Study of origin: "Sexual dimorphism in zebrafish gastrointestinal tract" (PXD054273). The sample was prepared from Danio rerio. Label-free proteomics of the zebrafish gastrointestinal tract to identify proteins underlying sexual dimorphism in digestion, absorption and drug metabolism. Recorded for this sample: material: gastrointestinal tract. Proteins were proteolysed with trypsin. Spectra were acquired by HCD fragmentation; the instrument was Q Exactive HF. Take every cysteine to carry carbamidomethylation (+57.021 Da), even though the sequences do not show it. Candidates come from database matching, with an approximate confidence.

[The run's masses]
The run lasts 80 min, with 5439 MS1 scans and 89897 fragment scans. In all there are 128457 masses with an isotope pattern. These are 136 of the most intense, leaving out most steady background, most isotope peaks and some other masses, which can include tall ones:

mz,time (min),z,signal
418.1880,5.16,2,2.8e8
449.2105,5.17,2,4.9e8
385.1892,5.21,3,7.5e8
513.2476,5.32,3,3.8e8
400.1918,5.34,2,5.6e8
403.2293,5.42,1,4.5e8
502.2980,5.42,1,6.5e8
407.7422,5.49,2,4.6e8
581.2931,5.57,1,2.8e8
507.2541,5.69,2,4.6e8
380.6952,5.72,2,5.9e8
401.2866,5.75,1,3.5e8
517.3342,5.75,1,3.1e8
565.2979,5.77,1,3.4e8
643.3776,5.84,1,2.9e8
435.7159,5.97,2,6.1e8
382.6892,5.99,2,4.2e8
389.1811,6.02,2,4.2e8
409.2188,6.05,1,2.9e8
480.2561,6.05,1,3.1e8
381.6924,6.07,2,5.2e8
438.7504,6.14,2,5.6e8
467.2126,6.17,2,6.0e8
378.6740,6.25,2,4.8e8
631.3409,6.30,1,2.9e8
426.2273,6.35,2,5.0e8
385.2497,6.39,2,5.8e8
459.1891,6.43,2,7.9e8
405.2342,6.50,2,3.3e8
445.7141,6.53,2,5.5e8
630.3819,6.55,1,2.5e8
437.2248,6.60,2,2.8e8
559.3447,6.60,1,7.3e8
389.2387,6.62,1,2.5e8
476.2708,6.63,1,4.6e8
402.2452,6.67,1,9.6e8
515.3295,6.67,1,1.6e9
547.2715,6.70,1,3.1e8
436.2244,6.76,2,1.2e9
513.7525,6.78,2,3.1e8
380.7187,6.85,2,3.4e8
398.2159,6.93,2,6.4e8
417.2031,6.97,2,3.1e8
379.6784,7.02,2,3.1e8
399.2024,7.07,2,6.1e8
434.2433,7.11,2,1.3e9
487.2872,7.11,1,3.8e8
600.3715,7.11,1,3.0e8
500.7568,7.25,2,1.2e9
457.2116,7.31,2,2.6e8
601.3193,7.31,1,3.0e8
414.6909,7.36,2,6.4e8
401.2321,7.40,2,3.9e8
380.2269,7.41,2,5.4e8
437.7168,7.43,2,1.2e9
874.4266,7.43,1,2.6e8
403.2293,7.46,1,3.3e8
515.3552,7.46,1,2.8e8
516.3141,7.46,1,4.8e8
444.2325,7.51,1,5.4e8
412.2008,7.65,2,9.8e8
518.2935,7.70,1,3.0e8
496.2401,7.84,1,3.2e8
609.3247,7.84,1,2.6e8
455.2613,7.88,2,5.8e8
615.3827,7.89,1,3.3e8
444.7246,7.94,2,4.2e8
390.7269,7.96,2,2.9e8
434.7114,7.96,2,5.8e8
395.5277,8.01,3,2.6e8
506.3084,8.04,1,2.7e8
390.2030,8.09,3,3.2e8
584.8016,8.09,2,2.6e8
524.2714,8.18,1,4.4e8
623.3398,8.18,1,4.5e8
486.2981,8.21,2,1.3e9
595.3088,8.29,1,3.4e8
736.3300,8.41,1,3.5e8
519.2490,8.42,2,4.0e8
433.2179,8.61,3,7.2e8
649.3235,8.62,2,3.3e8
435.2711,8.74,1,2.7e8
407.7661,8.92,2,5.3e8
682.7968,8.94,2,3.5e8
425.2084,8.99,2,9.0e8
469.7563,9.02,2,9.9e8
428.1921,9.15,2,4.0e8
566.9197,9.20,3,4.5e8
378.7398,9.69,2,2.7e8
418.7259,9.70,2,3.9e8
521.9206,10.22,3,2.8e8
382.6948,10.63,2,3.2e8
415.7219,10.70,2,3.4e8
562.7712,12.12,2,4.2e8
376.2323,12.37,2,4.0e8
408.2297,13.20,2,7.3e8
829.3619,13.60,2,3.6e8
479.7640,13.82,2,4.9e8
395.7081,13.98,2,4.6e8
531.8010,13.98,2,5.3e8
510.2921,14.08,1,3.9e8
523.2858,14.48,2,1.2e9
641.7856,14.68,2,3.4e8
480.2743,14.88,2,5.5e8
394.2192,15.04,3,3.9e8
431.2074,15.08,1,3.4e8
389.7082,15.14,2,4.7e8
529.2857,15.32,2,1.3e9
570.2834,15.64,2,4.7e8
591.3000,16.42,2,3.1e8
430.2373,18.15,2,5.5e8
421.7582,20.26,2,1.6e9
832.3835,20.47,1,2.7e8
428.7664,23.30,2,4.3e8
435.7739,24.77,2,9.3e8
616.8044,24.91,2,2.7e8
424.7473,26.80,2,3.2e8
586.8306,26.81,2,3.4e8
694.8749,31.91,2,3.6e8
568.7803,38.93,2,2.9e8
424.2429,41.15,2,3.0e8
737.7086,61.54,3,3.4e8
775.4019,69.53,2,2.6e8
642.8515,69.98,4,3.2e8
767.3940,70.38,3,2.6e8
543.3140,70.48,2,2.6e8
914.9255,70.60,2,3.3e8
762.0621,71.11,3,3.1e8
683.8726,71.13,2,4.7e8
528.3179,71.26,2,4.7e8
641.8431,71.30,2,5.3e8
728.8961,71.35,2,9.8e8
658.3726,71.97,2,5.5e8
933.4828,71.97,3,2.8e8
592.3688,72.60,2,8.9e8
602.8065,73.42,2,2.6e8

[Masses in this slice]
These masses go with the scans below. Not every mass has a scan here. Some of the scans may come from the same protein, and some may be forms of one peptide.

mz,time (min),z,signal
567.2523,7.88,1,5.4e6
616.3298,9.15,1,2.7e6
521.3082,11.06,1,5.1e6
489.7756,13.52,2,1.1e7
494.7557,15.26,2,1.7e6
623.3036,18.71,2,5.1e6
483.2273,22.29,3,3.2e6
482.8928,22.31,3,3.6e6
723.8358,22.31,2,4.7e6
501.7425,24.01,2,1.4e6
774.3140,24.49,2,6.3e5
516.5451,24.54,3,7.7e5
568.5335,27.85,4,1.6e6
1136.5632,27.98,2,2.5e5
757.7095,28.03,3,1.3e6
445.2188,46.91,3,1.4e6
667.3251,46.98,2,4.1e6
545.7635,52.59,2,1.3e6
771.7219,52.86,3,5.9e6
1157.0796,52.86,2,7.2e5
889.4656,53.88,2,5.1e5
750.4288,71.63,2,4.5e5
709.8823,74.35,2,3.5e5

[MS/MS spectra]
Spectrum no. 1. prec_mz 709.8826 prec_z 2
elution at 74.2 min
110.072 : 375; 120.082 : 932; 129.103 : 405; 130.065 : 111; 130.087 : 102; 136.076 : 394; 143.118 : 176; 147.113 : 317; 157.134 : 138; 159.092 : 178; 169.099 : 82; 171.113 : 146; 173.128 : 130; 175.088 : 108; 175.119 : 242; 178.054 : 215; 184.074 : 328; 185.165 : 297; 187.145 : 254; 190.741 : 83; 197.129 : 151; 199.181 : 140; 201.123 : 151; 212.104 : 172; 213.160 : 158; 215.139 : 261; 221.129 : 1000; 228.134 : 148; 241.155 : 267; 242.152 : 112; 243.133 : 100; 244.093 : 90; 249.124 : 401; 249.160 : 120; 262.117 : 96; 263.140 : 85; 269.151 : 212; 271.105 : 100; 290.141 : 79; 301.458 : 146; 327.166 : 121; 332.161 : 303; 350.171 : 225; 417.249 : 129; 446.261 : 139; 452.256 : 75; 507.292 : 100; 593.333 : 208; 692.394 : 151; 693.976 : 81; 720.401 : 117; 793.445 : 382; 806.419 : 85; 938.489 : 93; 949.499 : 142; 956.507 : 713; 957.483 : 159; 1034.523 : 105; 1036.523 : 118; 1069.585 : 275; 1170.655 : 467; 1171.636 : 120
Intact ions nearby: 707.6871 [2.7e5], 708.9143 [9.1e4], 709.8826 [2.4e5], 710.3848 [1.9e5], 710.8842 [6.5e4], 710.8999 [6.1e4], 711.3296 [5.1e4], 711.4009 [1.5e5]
Best candidate: TFTLYTVFEGLK (prob. 99%)
From: protein-tyrosine-phosphatase (LOC569071, A0A8M3ANF4)
Matched peaks:
y1 +K	147.113
y4 +EGL	446.261
y5 +F	593.333
y6 +V	692.394
y7 +T	793.445
y8 +Y	956.507
y9 +L	1069.585
y10 +T	1170.655
b2 +TF	249.124
b3 +T	350.171
y1-H2O	129.103
y1-NH3	130.087
y8-H2O	938.489
b3-H2O	332.161
a2	221.129
int GL-CO	143.118
int GL	171.113
int TV-CO	173.128
int TL-CO	187.145
int TL-H2O	197.129
int TV	201.123
int TL	215.139
imm(F)	120.082
imm(Y)	136.076

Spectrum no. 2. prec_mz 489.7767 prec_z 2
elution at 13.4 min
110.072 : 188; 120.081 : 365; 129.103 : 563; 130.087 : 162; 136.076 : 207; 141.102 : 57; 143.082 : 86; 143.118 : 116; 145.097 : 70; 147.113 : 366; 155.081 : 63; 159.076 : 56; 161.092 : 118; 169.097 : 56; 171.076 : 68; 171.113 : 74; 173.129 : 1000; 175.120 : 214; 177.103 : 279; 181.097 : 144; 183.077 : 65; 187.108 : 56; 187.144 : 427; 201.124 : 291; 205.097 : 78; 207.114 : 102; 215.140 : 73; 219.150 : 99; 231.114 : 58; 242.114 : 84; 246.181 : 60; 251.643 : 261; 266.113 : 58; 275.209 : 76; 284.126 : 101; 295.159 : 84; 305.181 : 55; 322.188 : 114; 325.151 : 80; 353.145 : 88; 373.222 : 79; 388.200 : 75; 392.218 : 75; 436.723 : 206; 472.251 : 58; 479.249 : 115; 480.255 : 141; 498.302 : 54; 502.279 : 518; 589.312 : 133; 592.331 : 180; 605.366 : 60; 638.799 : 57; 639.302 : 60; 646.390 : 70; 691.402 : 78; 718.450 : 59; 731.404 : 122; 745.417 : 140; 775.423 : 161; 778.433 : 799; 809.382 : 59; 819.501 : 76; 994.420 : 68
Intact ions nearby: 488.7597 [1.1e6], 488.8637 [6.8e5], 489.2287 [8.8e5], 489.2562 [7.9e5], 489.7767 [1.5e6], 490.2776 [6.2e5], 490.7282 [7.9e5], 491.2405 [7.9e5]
Best candidate: TVSVLSSGTK (prob. 99%)
From: protein-tyrosine-phosphatase (LOC569071, A0A8M3ANF4)
Matched peaks:
y1 +K	147.113
y3 +GT	305.181
y4 +S	392.218
y5 +S	479.249
y6 +L	592.331
y7 +V	691.402
y8 +S	778.433
b2 +TV	201.124
y1-H2O	129.103
y1-NH3	130.087
a2	173.129

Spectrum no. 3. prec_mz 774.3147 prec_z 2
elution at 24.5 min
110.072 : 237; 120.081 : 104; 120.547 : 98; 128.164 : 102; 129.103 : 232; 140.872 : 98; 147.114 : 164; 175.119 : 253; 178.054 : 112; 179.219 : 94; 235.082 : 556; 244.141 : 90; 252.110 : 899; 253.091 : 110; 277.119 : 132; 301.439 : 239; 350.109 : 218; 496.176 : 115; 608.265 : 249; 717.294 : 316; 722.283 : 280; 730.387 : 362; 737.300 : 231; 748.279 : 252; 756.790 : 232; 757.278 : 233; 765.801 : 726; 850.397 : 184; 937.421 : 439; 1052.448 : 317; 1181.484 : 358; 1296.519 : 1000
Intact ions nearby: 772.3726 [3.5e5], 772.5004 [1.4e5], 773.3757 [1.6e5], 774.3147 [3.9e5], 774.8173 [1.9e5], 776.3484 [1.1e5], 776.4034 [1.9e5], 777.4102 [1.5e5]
Best candidate: NHDEDSLECLCR (prob. 99%)
From: Eukaryotic translation initiation factor 4 gamma 1a isoform X1 (eif4g1a, A0A8M3B020)
Matched peaks:
y1 +R	175.119
y4 +CLC	608.265
y5 +E	737.300
y6 +L	850.397
y7 +S	937.421
y8 +D	1052.448
y9 +E	1181.484
y10 +D	1296.519
y11^2 +H	717.294
b2 +NH	252.110
b4 +DE	496.176
b2-NH3	235.082
b3-NH3	350.109
precursor-NH3^2	765.801
int HD	253.091
imm(H)	110.072

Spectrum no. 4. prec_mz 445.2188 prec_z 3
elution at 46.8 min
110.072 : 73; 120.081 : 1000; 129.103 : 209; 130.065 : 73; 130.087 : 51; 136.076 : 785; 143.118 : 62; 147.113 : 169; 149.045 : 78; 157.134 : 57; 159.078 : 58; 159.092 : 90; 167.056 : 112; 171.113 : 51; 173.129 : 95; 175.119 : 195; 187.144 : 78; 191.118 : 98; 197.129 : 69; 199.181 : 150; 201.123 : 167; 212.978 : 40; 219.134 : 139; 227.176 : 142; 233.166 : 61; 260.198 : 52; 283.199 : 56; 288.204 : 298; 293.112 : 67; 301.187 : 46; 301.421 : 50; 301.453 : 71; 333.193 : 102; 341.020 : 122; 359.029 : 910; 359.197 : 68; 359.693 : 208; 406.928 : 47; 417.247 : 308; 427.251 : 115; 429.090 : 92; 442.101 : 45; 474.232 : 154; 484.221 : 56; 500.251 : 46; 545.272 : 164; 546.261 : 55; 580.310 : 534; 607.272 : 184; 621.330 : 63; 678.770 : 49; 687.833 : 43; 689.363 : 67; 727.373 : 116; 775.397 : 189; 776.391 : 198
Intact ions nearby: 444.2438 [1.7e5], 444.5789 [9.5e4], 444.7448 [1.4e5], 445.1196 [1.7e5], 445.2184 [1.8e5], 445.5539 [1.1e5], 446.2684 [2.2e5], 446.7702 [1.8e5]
Best candidate: DKAEYFYELR (prob. 98%)
From: protein-tyrosine-phosphatase (LOC569071, A0A8M3ANF4)
Matched peaks:
y1 +R	175.119
y2 +L	288.204
y3 +E	417.247
y4 +Y	580.310
y5 +F	727.373
b5	607.272
imm(F)	120.081
imm(Y)	136.076

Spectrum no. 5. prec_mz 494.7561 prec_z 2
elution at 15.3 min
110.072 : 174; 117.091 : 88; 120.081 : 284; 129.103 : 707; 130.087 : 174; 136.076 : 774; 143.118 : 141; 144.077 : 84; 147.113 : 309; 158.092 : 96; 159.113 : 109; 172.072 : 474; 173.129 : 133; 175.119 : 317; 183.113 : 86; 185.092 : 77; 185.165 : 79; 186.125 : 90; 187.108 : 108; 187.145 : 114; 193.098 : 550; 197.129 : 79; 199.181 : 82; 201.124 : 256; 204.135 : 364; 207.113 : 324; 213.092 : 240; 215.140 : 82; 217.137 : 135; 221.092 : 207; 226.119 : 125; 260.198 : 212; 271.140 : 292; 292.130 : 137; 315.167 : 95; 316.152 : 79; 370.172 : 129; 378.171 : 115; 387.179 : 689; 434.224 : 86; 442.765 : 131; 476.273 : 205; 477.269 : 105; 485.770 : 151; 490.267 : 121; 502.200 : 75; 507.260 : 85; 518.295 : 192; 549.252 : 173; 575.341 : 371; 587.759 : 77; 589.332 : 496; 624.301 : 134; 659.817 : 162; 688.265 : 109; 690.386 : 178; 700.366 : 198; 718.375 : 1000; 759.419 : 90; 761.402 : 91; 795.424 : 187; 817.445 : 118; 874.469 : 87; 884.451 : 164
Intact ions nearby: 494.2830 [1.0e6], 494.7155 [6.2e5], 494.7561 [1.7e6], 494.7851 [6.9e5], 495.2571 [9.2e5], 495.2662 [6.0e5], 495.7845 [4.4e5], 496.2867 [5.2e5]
Best candidate: NGVEATLER (prob. 99%)
From: Eukaryotic translation initiation factor 4 gamma 1a isoform X1 (eif4g1a, A0A8M3B020)
Matched peaks:
y1 +R	175.119
y4 +TLE	518.295
y5 +A	589.332
y6 +E	718.375
y7 +V	817.445
y8 +G	874.469
b2 +NG	172.072
b3 +V	271.140
y1-NH3	158.092
y6-H2O	700.366
a2	144.077

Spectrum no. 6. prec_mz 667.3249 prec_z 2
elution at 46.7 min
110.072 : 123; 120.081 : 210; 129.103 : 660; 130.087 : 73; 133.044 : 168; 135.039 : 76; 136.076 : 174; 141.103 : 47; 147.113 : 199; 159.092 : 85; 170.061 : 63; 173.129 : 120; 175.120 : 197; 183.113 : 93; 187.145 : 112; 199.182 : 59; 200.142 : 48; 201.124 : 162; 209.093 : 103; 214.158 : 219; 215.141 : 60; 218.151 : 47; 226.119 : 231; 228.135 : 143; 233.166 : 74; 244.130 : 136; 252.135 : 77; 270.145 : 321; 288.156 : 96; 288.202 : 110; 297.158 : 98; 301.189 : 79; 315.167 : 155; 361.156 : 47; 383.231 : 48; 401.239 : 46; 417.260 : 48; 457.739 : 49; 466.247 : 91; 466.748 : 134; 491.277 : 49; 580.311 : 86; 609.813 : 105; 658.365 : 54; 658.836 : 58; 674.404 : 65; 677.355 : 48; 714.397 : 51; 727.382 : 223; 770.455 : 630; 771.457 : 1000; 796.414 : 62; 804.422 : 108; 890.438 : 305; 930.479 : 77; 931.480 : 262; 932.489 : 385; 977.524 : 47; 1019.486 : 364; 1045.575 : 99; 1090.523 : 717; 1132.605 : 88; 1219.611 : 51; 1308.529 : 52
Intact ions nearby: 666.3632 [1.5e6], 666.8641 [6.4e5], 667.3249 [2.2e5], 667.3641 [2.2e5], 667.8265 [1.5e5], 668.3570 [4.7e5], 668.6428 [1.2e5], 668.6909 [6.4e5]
Same neutral mass as scan 4, at another charge and at about the same time. Recurring here: scan 4's y1, y2, y4 and y5.
Best candidate: DKAEYFYELR (prob. 99%)
From: protein-tyrosine-phosphatase (LOC569071, A0A8M3ANF4)
Matched peaks:
y1 +R	175.120
y2 +L	288.202
y4 +YE	580.311
y5 +F	727.382
y6 +Y	890.438
y7 +E	1019.486
y8 +A	1090.523
y9^2 +K	609.813
b2 +DK	244.130
b3 +A	315.167
b2-H2O	226.119
b3-H2O	297.158
imm(F)	120.081
imm(Y)	136.076
Looks chimeric with: LSSLCPSAVLQR, charge 2, m/z 665.86; its peaks: b2 201.124, b3 288.156, b4 401.239, y7 770.455, y8 930.479

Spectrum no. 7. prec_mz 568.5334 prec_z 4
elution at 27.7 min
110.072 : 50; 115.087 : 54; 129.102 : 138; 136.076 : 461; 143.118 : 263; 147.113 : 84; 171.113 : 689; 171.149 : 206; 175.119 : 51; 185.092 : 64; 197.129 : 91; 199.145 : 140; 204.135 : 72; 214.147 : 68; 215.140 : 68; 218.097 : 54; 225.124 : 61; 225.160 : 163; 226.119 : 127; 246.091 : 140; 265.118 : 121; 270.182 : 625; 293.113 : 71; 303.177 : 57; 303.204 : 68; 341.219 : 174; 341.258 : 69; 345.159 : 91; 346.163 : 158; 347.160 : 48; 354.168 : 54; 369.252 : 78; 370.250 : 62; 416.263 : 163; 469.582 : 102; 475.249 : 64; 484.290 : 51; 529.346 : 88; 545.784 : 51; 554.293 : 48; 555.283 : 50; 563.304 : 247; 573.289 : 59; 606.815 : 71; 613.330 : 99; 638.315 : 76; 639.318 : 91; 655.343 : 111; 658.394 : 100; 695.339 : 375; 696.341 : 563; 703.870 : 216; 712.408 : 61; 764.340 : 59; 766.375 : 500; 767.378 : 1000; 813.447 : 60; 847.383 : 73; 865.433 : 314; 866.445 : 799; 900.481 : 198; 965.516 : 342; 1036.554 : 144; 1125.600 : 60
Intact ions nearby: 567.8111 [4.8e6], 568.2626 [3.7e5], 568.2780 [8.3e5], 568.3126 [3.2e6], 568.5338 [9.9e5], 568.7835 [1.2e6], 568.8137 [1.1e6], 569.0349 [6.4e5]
Best candidate: YEDKVETPPSPQSTVEHTVK (prob. 99%)
From: protein-tyrosine-phosphatase (LOC569071, A0A8M3ANF4)
Matched peaks:
y1 +K	147.113
y4 +HTV	484.290
y5 +E	613.330
y6 +V	712.408
y7 +T	813.447
y8 +S	900.481
y10 +PQ	1125.600
y10^2	563.304
y11^2 +S	606.815
y12^2 +P	655.343
y13^2 +P	703.870
y13^3	469.582
b2 +YE	293.113
b6	764.340
y1-H2O	129.102
y10-H2O^2	554.293
b7-H2O	847.383
a2	265.118
imm(H)	110.072
imm(Y)	136.076

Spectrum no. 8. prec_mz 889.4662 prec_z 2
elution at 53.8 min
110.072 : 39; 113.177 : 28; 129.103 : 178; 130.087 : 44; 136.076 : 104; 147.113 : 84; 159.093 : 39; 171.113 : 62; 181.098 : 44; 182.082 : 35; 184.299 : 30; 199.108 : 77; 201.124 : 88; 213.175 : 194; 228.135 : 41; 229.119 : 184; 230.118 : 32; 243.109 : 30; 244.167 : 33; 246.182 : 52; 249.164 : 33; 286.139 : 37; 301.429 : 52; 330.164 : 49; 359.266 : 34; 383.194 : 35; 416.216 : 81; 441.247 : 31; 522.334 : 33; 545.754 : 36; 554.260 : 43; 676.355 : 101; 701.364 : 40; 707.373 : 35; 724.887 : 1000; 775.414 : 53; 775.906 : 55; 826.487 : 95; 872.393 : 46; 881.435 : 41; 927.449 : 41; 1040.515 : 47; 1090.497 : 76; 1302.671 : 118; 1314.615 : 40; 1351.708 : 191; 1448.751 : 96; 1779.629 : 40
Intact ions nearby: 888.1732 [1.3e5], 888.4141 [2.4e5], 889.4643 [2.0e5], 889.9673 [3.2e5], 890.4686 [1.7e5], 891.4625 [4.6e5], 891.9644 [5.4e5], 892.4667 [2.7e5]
Best candidate: VETPPSTQSTVEYLVK (prob. 99%)
From: protein-tyrosine-phosphatase (LOC569071, A0A8M3ANF4)
Matched peaks:
y1 +K	147.113
y2 +V	246.182
y3 +L	359.266
y4 +Y	522.334
y12	1351.708
y12^2	676.355
y13 +P	1448.751
y13^2	724.887
y14^2 +T	775.414
b2 +VE	229.119
b3 +T	330.164
b9	927.449
y1-H2O	129.103
y1-NH3	130.087
a2	201.124
int TP-CO	171.113
int TP-H2O	181.098
int TP	199.108
int PST	286.139
int TPPS	383.194
int QSTV	416.216
imm(Y)	136.076

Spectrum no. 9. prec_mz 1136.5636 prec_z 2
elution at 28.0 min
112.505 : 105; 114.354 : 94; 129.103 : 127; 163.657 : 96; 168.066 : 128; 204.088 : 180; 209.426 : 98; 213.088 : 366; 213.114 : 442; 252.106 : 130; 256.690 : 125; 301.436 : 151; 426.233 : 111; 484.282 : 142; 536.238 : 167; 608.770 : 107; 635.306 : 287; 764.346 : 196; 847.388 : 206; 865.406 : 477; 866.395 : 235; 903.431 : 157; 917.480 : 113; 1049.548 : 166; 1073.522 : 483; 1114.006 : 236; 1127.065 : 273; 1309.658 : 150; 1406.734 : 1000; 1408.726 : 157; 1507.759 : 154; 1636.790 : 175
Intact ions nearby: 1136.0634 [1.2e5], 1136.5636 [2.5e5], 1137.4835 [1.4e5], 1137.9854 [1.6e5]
Best candidate: YEDKVETPPSPQSTVEHTVK with an M+1 precursor (prob. 90%)
From: protein-tyrosine-phosphatase (LOC569071, A0A8M3ANF4)
Matched peaks:
y4	484.282
y12	1309.658
y13 +P	1406.734
y14 +T	1507.759
y15 +E	1636.790
b4	536.238
b5 +V	635.306
b6 +E	764.346
b7 +T	865.406
y1-H2O	129.103
b7-H2O	847.388
precursor-H2O^2	1127.065

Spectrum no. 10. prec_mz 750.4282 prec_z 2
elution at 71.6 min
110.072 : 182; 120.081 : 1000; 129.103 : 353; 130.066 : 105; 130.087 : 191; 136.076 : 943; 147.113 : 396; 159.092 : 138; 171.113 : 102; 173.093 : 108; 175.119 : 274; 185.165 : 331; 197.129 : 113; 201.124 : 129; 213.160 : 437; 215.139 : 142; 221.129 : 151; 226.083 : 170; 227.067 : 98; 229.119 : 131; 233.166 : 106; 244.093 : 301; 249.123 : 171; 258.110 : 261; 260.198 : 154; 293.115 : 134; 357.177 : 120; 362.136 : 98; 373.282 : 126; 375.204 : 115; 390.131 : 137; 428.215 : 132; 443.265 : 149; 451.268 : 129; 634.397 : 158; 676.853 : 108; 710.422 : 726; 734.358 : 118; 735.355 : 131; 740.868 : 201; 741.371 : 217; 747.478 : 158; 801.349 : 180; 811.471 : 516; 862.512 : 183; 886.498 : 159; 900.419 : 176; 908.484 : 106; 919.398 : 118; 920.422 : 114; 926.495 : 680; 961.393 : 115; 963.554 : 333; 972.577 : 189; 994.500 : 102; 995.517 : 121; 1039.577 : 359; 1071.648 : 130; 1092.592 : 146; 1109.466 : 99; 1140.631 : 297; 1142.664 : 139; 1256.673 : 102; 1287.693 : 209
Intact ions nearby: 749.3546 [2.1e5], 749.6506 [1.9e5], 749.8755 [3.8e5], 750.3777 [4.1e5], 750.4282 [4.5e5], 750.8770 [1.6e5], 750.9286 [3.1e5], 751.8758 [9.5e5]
Best candidate: LVFTLDTPPVLER (prob. 99%)
From: DCN1-like protein (dcun1d3, A7MD57)
Matched peaks:
y1 +R	175.119
y6	710.422
y7 +T	811.471
y8 +D	926.495
y9 +L	1039.577
y10 +T	1140.631
y11 +F	1287.693
b2 +LV	213.160
y8-H2O	908.484
b4-H2O	443.265
a2	185.165
imm(F)	120.081
Looks chimeric with: QDYETDINFLLK, charge 2, m/z 749.88; its peaks: y1 147.113, b2 244.093, y2 260.198, y3 373.282, y5 634.397, y6 747.478, y8 963.554, y9 1092.592

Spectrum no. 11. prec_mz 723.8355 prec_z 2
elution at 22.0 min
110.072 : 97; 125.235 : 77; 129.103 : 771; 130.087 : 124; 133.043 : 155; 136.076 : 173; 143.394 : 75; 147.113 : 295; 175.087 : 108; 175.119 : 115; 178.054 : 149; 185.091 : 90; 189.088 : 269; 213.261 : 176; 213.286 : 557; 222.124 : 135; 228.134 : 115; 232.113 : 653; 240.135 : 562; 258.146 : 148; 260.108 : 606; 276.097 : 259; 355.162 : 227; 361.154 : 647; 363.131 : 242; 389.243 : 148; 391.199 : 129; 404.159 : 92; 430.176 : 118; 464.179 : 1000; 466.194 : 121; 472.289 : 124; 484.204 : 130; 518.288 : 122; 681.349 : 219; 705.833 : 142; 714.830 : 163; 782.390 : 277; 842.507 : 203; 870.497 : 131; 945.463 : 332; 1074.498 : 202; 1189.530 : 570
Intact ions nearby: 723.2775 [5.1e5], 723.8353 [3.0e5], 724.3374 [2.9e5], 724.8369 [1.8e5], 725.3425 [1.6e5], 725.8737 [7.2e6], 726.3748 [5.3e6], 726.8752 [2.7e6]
Best candidate: EKDEYTYELEK (prob. 99%)
From: protein-tyrosine-phosphatase (LOC569071, A0A8M3ANF4)
Matched peaks:
y1 +K	147.113
y3 +LE	389.243
y4 +E	518.288
y5 +Y	681.349
y6 +T	782.390
y7 +Y	945.463
y8 +E	1074.498
y9 +D	1189.530
b2 +EK	258.146
y1-H2O	129.103
y1-NH3	130.087
b2-H2O	240.135
b3-H2O	355.162
b4-H2O	484.204
precursor-H2O^2	714.830
imm(Y)	136.076

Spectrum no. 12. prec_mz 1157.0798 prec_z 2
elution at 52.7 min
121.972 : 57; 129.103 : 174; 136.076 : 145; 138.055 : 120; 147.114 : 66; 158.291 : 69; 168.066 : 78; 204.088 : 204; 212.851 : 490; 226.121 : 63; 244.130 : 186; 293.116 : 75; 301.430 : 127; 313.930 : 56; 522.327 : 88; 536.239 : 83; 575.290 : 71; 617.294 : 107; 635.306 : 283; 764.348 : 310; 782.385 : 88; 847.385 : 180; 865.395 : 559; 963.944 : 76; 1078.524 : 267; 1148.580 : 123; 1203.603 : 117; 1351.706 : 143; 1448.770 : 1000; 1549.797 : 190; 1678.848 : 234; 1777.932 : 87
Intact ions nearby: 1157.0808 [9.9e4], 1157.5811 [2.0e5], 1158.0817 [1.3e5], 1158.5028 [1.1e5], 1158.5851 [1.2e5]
Against scan 8, the neutral mass is about 535.23 Da heavier. Recurring here: that scan's y1, y4, y12 and y13. Shifted by that mass: scan 8's b2 to 764.348 (b6 here), b3 to 865.395 (b7 here).
Best candidate: YEDKVETPPSTQSTVEYLVK (prob. 90%)
From: protein-tyrosine-phosphatase (LOC569071, A0A8M3ANF4)
Matched peaks:
y1 +K	147.114
y4 +YLV	522.327
y12	1351.706
y13 +P	1448.770
y14 +T	1549.797
y15 +E	1678.848
y16 +V	1777.932
b2 +YE	293.116
b4 +DK	536.239
b5 +V	635.306
b6 +E	764.348
b7 +T	865.395
y1-H2O	129.103
b5-H2O	617.294
b7-H2O	847.385
precursor-NH3^2	1148.580
int DK	244.130
imm(Y)	136.076

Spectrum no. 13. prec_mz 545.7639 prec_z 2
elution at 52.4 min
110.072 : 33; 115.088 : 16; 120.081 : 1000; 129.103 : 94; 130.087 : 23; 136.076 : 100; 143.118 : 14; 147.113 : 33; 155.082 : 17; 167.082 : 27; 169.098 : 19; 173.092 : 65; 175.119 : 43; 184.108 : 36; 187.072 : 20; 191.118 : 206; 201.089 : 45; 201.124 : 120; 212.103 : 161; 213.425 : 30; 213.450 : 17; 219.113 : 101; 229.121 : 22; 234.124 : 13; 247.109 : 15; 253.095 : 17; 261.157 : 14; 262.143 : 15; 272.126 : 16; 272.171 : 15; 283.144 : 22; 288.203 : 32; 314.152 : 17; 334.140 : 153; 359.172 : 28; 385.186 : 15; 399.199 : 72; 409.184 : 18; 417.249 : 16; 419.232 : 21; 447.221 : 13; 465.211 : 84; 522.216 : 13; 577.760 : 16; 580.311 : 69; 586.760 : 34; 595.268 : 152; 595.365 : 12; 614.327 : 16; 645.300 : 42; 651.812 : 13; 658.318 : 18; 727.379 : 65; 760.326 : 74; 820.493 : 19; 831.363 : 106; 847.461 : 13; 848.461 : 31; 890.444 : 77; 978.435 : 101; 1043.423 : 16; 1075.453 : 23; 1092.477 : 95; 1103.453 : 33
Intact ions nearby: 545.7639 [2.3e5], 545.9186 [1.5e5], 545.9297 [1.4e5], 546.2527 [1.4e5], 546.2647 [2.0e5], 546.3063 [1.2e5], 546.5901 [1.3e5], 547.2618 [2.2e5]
Compared with scan 4, the neutral mass is about 243.12 Da lighter. The peaks in common include that scan's y1, y2, y3, y4 and y5.
Best candidate: AEYFYELR (prob. 99%)
From: protein-tyrosine-phosphatase (LOC569071, A0A8M3ANF4)
Matched peaks:
y1 +R	175.119
y2 +L	288.203
y3 +E	417.249
y4 +Y	580.311
y5 +F	727.379
y6 +Y	890.444
b2 +AE	201.089
a2	173.092
imm(F)	120.081
imm(Y)	136.076

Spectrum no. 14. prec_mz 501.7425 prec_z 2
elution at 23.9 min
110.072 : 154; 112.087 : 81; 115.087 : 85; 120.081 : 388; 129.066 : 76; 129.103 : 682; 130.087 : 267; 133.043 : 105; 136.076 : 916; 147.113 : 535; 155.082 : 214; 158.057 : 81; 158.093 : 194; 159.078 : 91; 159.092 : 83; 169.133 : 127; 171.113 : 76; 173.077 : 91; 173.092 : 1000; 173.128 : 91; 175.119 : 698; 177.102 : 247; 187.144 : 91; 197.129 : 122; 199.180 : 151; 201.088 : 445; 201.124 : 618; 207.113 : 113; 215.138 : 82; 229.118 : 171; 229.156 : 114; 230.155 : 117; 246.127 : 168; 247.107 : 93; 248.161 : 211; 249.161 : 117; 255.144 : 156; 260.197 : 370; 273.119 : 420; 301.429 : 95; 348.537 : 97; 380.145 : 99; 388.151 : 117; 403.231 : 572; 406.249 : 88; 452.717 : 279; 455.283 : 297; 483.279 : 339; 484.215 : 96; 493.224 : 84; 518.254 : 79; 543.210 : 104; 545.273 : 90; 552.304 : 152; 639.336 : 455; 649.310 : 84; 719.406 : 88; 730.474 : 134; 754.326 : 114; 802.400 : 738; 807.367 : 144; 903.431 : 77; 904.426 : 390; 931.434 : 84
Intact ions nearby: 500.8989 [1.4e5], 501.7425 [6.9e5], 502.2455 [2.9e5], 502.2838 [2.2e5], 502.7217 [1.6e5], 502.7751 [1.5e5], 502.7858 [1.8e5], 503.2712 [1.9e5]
Best candidate: AEYSYELK (prob. 99%)
From: protein-tyrosine-phosphatase (LOC569071, A0A8M3ANF4)
Matched peaks:
y1 +K	147.113
y2 +L	260.197
y4 +YE	552.304
y5 +S	639.336
y6 +Y	802.400
y7 +E	931.434
b2 +AE	201.088
y1-H2O	129.103
y1-NH3	130.087
a2	173.092
int EYS	380.145
int EYSY	543.210
imm(Y)	136.076

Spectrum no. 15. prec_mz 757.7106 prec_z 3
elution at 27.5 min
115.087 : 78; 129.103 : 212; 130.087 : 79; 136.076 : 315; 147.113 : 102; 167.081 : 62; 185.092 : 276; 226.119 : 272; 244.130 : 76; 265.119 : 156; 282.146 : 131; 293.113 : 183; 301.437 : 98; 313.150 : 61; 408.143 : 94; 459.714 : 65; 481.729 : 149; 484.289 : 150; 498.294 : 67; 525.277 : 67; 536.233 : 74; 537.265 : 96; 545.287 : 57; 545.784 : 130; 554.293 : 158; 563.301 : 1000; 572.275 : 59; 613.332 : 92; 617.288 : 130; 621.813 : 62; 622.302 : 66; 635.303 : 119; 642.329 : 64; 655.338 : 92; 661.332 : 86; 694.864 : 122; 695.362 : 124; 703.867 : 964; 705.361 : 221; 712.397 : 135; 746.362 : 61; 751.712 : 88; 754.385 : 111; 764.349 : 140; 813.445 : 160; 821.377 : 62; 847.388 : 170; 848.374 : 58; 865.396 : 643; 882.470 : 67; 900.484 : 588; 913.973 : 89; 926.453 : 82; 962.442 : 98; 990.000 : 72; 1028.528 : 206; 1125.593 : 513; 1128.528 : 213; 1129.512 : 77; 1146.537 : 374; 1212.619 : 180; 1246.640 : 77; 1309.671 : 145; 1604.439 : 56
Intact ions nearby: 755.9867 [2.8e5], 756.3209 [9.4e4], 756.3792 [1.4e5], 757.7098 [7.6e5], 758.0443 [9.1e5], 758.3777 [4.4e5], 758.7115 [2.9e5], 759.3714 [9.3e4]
The same neutral mass as scan 7, at another charge and at about the same time. Shared peaks include scan 7's y5, y6, y7, y8, y10, y10^2, y12^2 and y13^2.
Best candidate: YEDKVETPPSPQSTVEHTVK (prob. 99%)
From: protein-tyrosine-phosphatase (LOC569071, A0A8M3ANF4)
Matched peaks:
y1 +K	147.113
y4 +HTV	484.289
y5 +E	613.332
y6 +V	712.397
y7 +T	813.445
y8 +S	900.484
y9 +Q	1028.528
y10 +P	1125.593
y10^2	563.301
y11 +S	1212.619
y12 +P	1309.671
y12^2	655.338
y13^2 +P	703.867
y14^2 +T	754.385
y18^2	990.000
b2 +YE	293.113
b3 +D	408.143
b4 +K	536.233
b5 +V	635.303
b6 +E	764.349
b7 +T	865.396
b8 +P	962.442
b8^2	481.729
b10 +PS	1146.537
b11^2 +P	622.302
y1-H2O	129.103
y1-NH3	130.087
y6-NH3	695.362
y8-H2O	882.470
y10-H2O^2	554.293
y13-H2O^2	694.864
b5-H2O	617.288
b7-H2O	847.388
b7-NH3	848.374
b10-H2O	1128.528
b10-NH3	1129.512
b15-NH3^2	821.377
a2	265.119
precursor-H2O^3	751.712
int PS-H2O	167.081
int PS	185.092
int PQ	226.119
int DK	244.130
int PPS	282.146
int SPQ	313.150
imm(Y)	136.076

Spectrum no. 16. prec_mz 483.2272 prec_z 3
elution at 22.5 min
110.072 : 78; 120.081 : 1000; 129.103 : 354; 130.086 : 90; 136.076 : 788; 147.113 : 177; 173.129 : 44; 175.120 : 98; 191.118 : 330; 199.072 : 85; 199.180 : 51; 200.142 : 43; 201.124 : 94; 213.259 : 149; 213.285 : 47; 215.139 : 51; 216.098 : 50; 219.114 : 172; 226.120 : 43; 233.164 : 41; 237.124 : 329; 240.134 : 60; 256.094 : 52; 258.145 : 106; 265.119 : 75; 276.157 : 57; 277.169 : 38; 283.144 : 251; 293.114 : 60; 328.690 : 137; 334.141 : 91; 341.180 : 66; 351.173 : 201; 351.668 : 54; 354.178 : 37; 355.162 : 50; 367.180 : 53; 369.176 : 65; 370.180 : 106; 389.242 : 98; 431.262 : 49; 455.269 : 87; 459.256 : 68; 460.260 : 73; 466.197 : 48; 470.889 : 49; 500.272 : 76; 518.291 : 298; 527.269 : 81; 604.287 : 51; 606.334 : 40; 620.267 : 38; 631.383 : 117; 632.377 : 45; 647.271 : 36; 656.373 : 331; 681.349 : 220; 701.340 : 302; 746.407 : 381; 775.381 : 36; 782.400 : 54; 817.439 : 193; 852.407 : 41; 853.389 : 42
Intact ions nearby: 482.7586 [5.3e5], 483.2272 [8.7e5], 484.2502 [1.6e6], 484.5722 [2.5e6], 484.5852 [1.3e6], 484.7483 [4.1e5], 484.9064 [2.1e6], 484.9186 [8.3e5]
Best candidate: EKDEYTYELEK with an M+1 precursor (prob. 99%)
From: protein-tyrosine-phosphatase (LOC569071, A0A8M3ANF4)
Matched peaks:
y1 +K	147.113
y2 +E	276.157
y3 +L	389.242
y4 +E	518.291
y5 +Y	681.349
y5^2	341.180
y6 +T	782.400
b2 +EK	258.145
y1-H2O	129.103
y1-NH3	130.086
y4-H2O	500.272
b2-H2O	240.134
b3-H2O	355.162
b5-H2O	647.271
imm(Y)	136.076

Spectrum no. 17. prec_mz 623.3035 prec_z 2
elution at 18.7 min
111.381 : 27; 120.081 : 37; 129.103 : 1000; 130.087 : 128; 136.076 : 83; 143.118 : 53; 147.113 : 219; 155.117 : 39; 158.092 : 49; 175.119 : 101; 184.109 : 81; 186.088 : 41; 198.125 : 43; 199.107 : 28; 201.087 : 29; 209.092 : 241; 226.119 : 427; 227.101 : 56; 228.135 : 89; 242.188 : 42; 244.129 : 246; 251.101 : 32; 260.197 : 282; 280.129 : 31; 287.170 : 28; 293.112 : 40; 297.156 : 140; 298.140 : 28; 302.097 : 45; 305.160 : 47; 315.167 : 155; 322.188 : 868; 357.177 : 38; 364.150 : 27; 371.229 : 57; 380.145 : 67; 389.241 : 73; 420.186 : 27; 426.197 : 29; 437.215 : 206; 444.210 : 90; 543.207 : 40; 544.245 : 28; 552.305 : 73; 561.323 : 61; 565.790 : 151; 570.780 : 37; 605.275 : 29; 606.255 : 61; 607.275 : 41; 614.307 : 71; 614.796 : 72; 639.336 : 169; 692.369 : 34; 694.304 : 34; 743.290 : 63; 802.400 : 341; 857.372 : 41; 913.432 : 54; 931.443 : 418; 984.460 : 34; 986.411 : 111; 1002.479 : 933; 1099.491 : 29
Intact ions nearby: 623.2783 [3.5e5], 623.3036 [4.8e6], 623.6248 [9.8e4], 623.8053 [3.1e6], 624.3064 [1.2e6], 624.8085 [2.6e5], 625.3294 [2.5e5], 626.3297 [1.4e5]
Compared with scan 14, this peptide measures about 243.12 Da heavier. Shared peaks include that scan's y1, y2, y4, y5, y6 and y7. Moved by the same mass: that scan's b2 to 444.210 (b4 here).
Best candidate: DKAEYSYELK (prob. 99%)
From: protein-tyrosine-phosphatase (LOC569071, A0A8M3ANF4)
Matched peaks:
y1 +K	147.113
y2 +L	260.197
y3 +E	389.241
y4 +Y	552.305
y5 +S	639.336
y6 +Y	802.400
y7 +E	931.443
y8 +A	1002.479
y9^2 +K	565.790
b2 +DK	244.129
b3 +A	315.167
b4 +E	444.210
b5 +Y	607.275
b6 +S	694.304
b7 +Y	857.372
b8 +E	986.411
b9 +L	1099.491
y1-H2O	129.103
y1-NH3	130.087
y2-H2O	242.188
y3-H2O	371.229
y7-H2O	913.432
y8-H2O	984.460
b2-H2O	226.119
b2-NH3	227.101
b3-H2O	297.156
b3-NH3	298.140
b4-H2O	426.197
b7-H2O^2	420.186
a3	287.170
precursor-NH3^2	614.796
int AE	201.087
int YS	251.101
int EY	293.112
int AEY	364.150
int EYS	380.145
int EYSY	543.207
imm(Y)	136.076

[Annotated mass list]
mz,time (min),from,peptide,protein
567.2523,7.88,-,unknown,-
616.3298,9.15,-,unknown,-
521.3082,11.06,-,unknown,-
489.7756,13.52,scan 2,TVSVLSSGTK,protein-tyrosine-phosphatase (A0A8M3ANF4)
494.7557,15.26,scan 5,NGVEATLER,eif4g1a
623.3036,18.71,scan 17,DKAEYSYELK,protein-tyrosine-phosphatase (A0A8M3ANF4)
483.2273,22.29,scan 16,EKDEYTYELEK with an M+1 precursor,protein-tyrosine-phosphatase (A0A8M3ANF4)
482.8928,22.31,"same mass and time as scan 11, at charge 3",EKDEYTYELEK,protein-tyrosine-phosphatase (A0A8M3ANF4)
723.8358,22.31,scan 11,EKDEYTYELEK,protein-tyrosine-phosphatase (A0A8M3ANF4)
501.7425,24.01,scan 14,AEYSYELK,protein-tyrosine-phosphatase (A0A8M3ANF4)
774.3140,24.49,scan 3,NHDEDSLECLCR,eif4g1a
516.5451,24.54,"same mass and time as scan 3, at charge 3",NHDEDSLECLCR,eif4g1a
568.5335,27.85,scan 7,YEDKVETPPSPQSTVEHTVK,protein-tyrosine-phosphatase (A0A8M3ANF4)
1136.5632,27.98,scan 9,YEDKVETPPSPQSTVEHTVK with an M+1 precursor,protein-tyrosine-phosphatase (A0A8M3ANF4)
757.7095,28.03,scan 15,YEDKVETPPSPQSTVEHTVK,protein-tyrosine-phosphatase (A0A8M3ANF4)
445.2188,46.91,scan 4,DKAEYFYELR,protein-tyrosine-phosphatase (A0A8M3ANF4)
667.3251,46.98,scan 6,DKAEYFYELR,protein-tyrosine-phosphatase (A0A8M3ANF4)
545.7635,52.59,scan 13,AEYFYELR,protein-tyrosine-phosphatase (A0A8M3ANF4)
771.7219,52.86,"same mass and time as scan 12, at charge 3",YEDKVETPPSTQSTVEYLVK,protein-tyrosine-phosphatase (A0A8M3ANF4)
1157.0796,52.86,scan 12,YEDKVETPPSTQSTVEYLVK,protein-tyrosine-phosphatase (A0A8M3ANF4)
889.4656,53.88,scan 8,VETPPSTQSTVEYLVK,protein-tyrosine-phosphatase (A0A8M3ANF4)
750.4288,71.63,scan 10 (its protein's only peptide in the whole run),LVFTLDTPPVLER,dcun1d3 (rests on one peptide)
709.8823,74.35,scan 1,TFTLYTVFEGLK,protein-tyrosine-phosphatase (A0A8M3ANF4)

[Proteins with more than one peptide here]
- Scans 1, 2, 4, 6, 7, 8, 9, 11, 12, 13, 14, 15, 16 and 17: 10 peptides of protein-tyrosine-phosphatase (LOC569071, A0A8M3ANF4). These scans cover residues 75-84, 132-161, 170-181, 216-245 and 300-310 of its 1061 residues.
- Scans 3 and 5: 2 peptides of Eukaryotic translation initiation factor 4 gamma 1a isoform X1 (eif4g1a, A0A8M3B020). These scans cover residues 949-960 and 1322-1330 of its 1640 residues.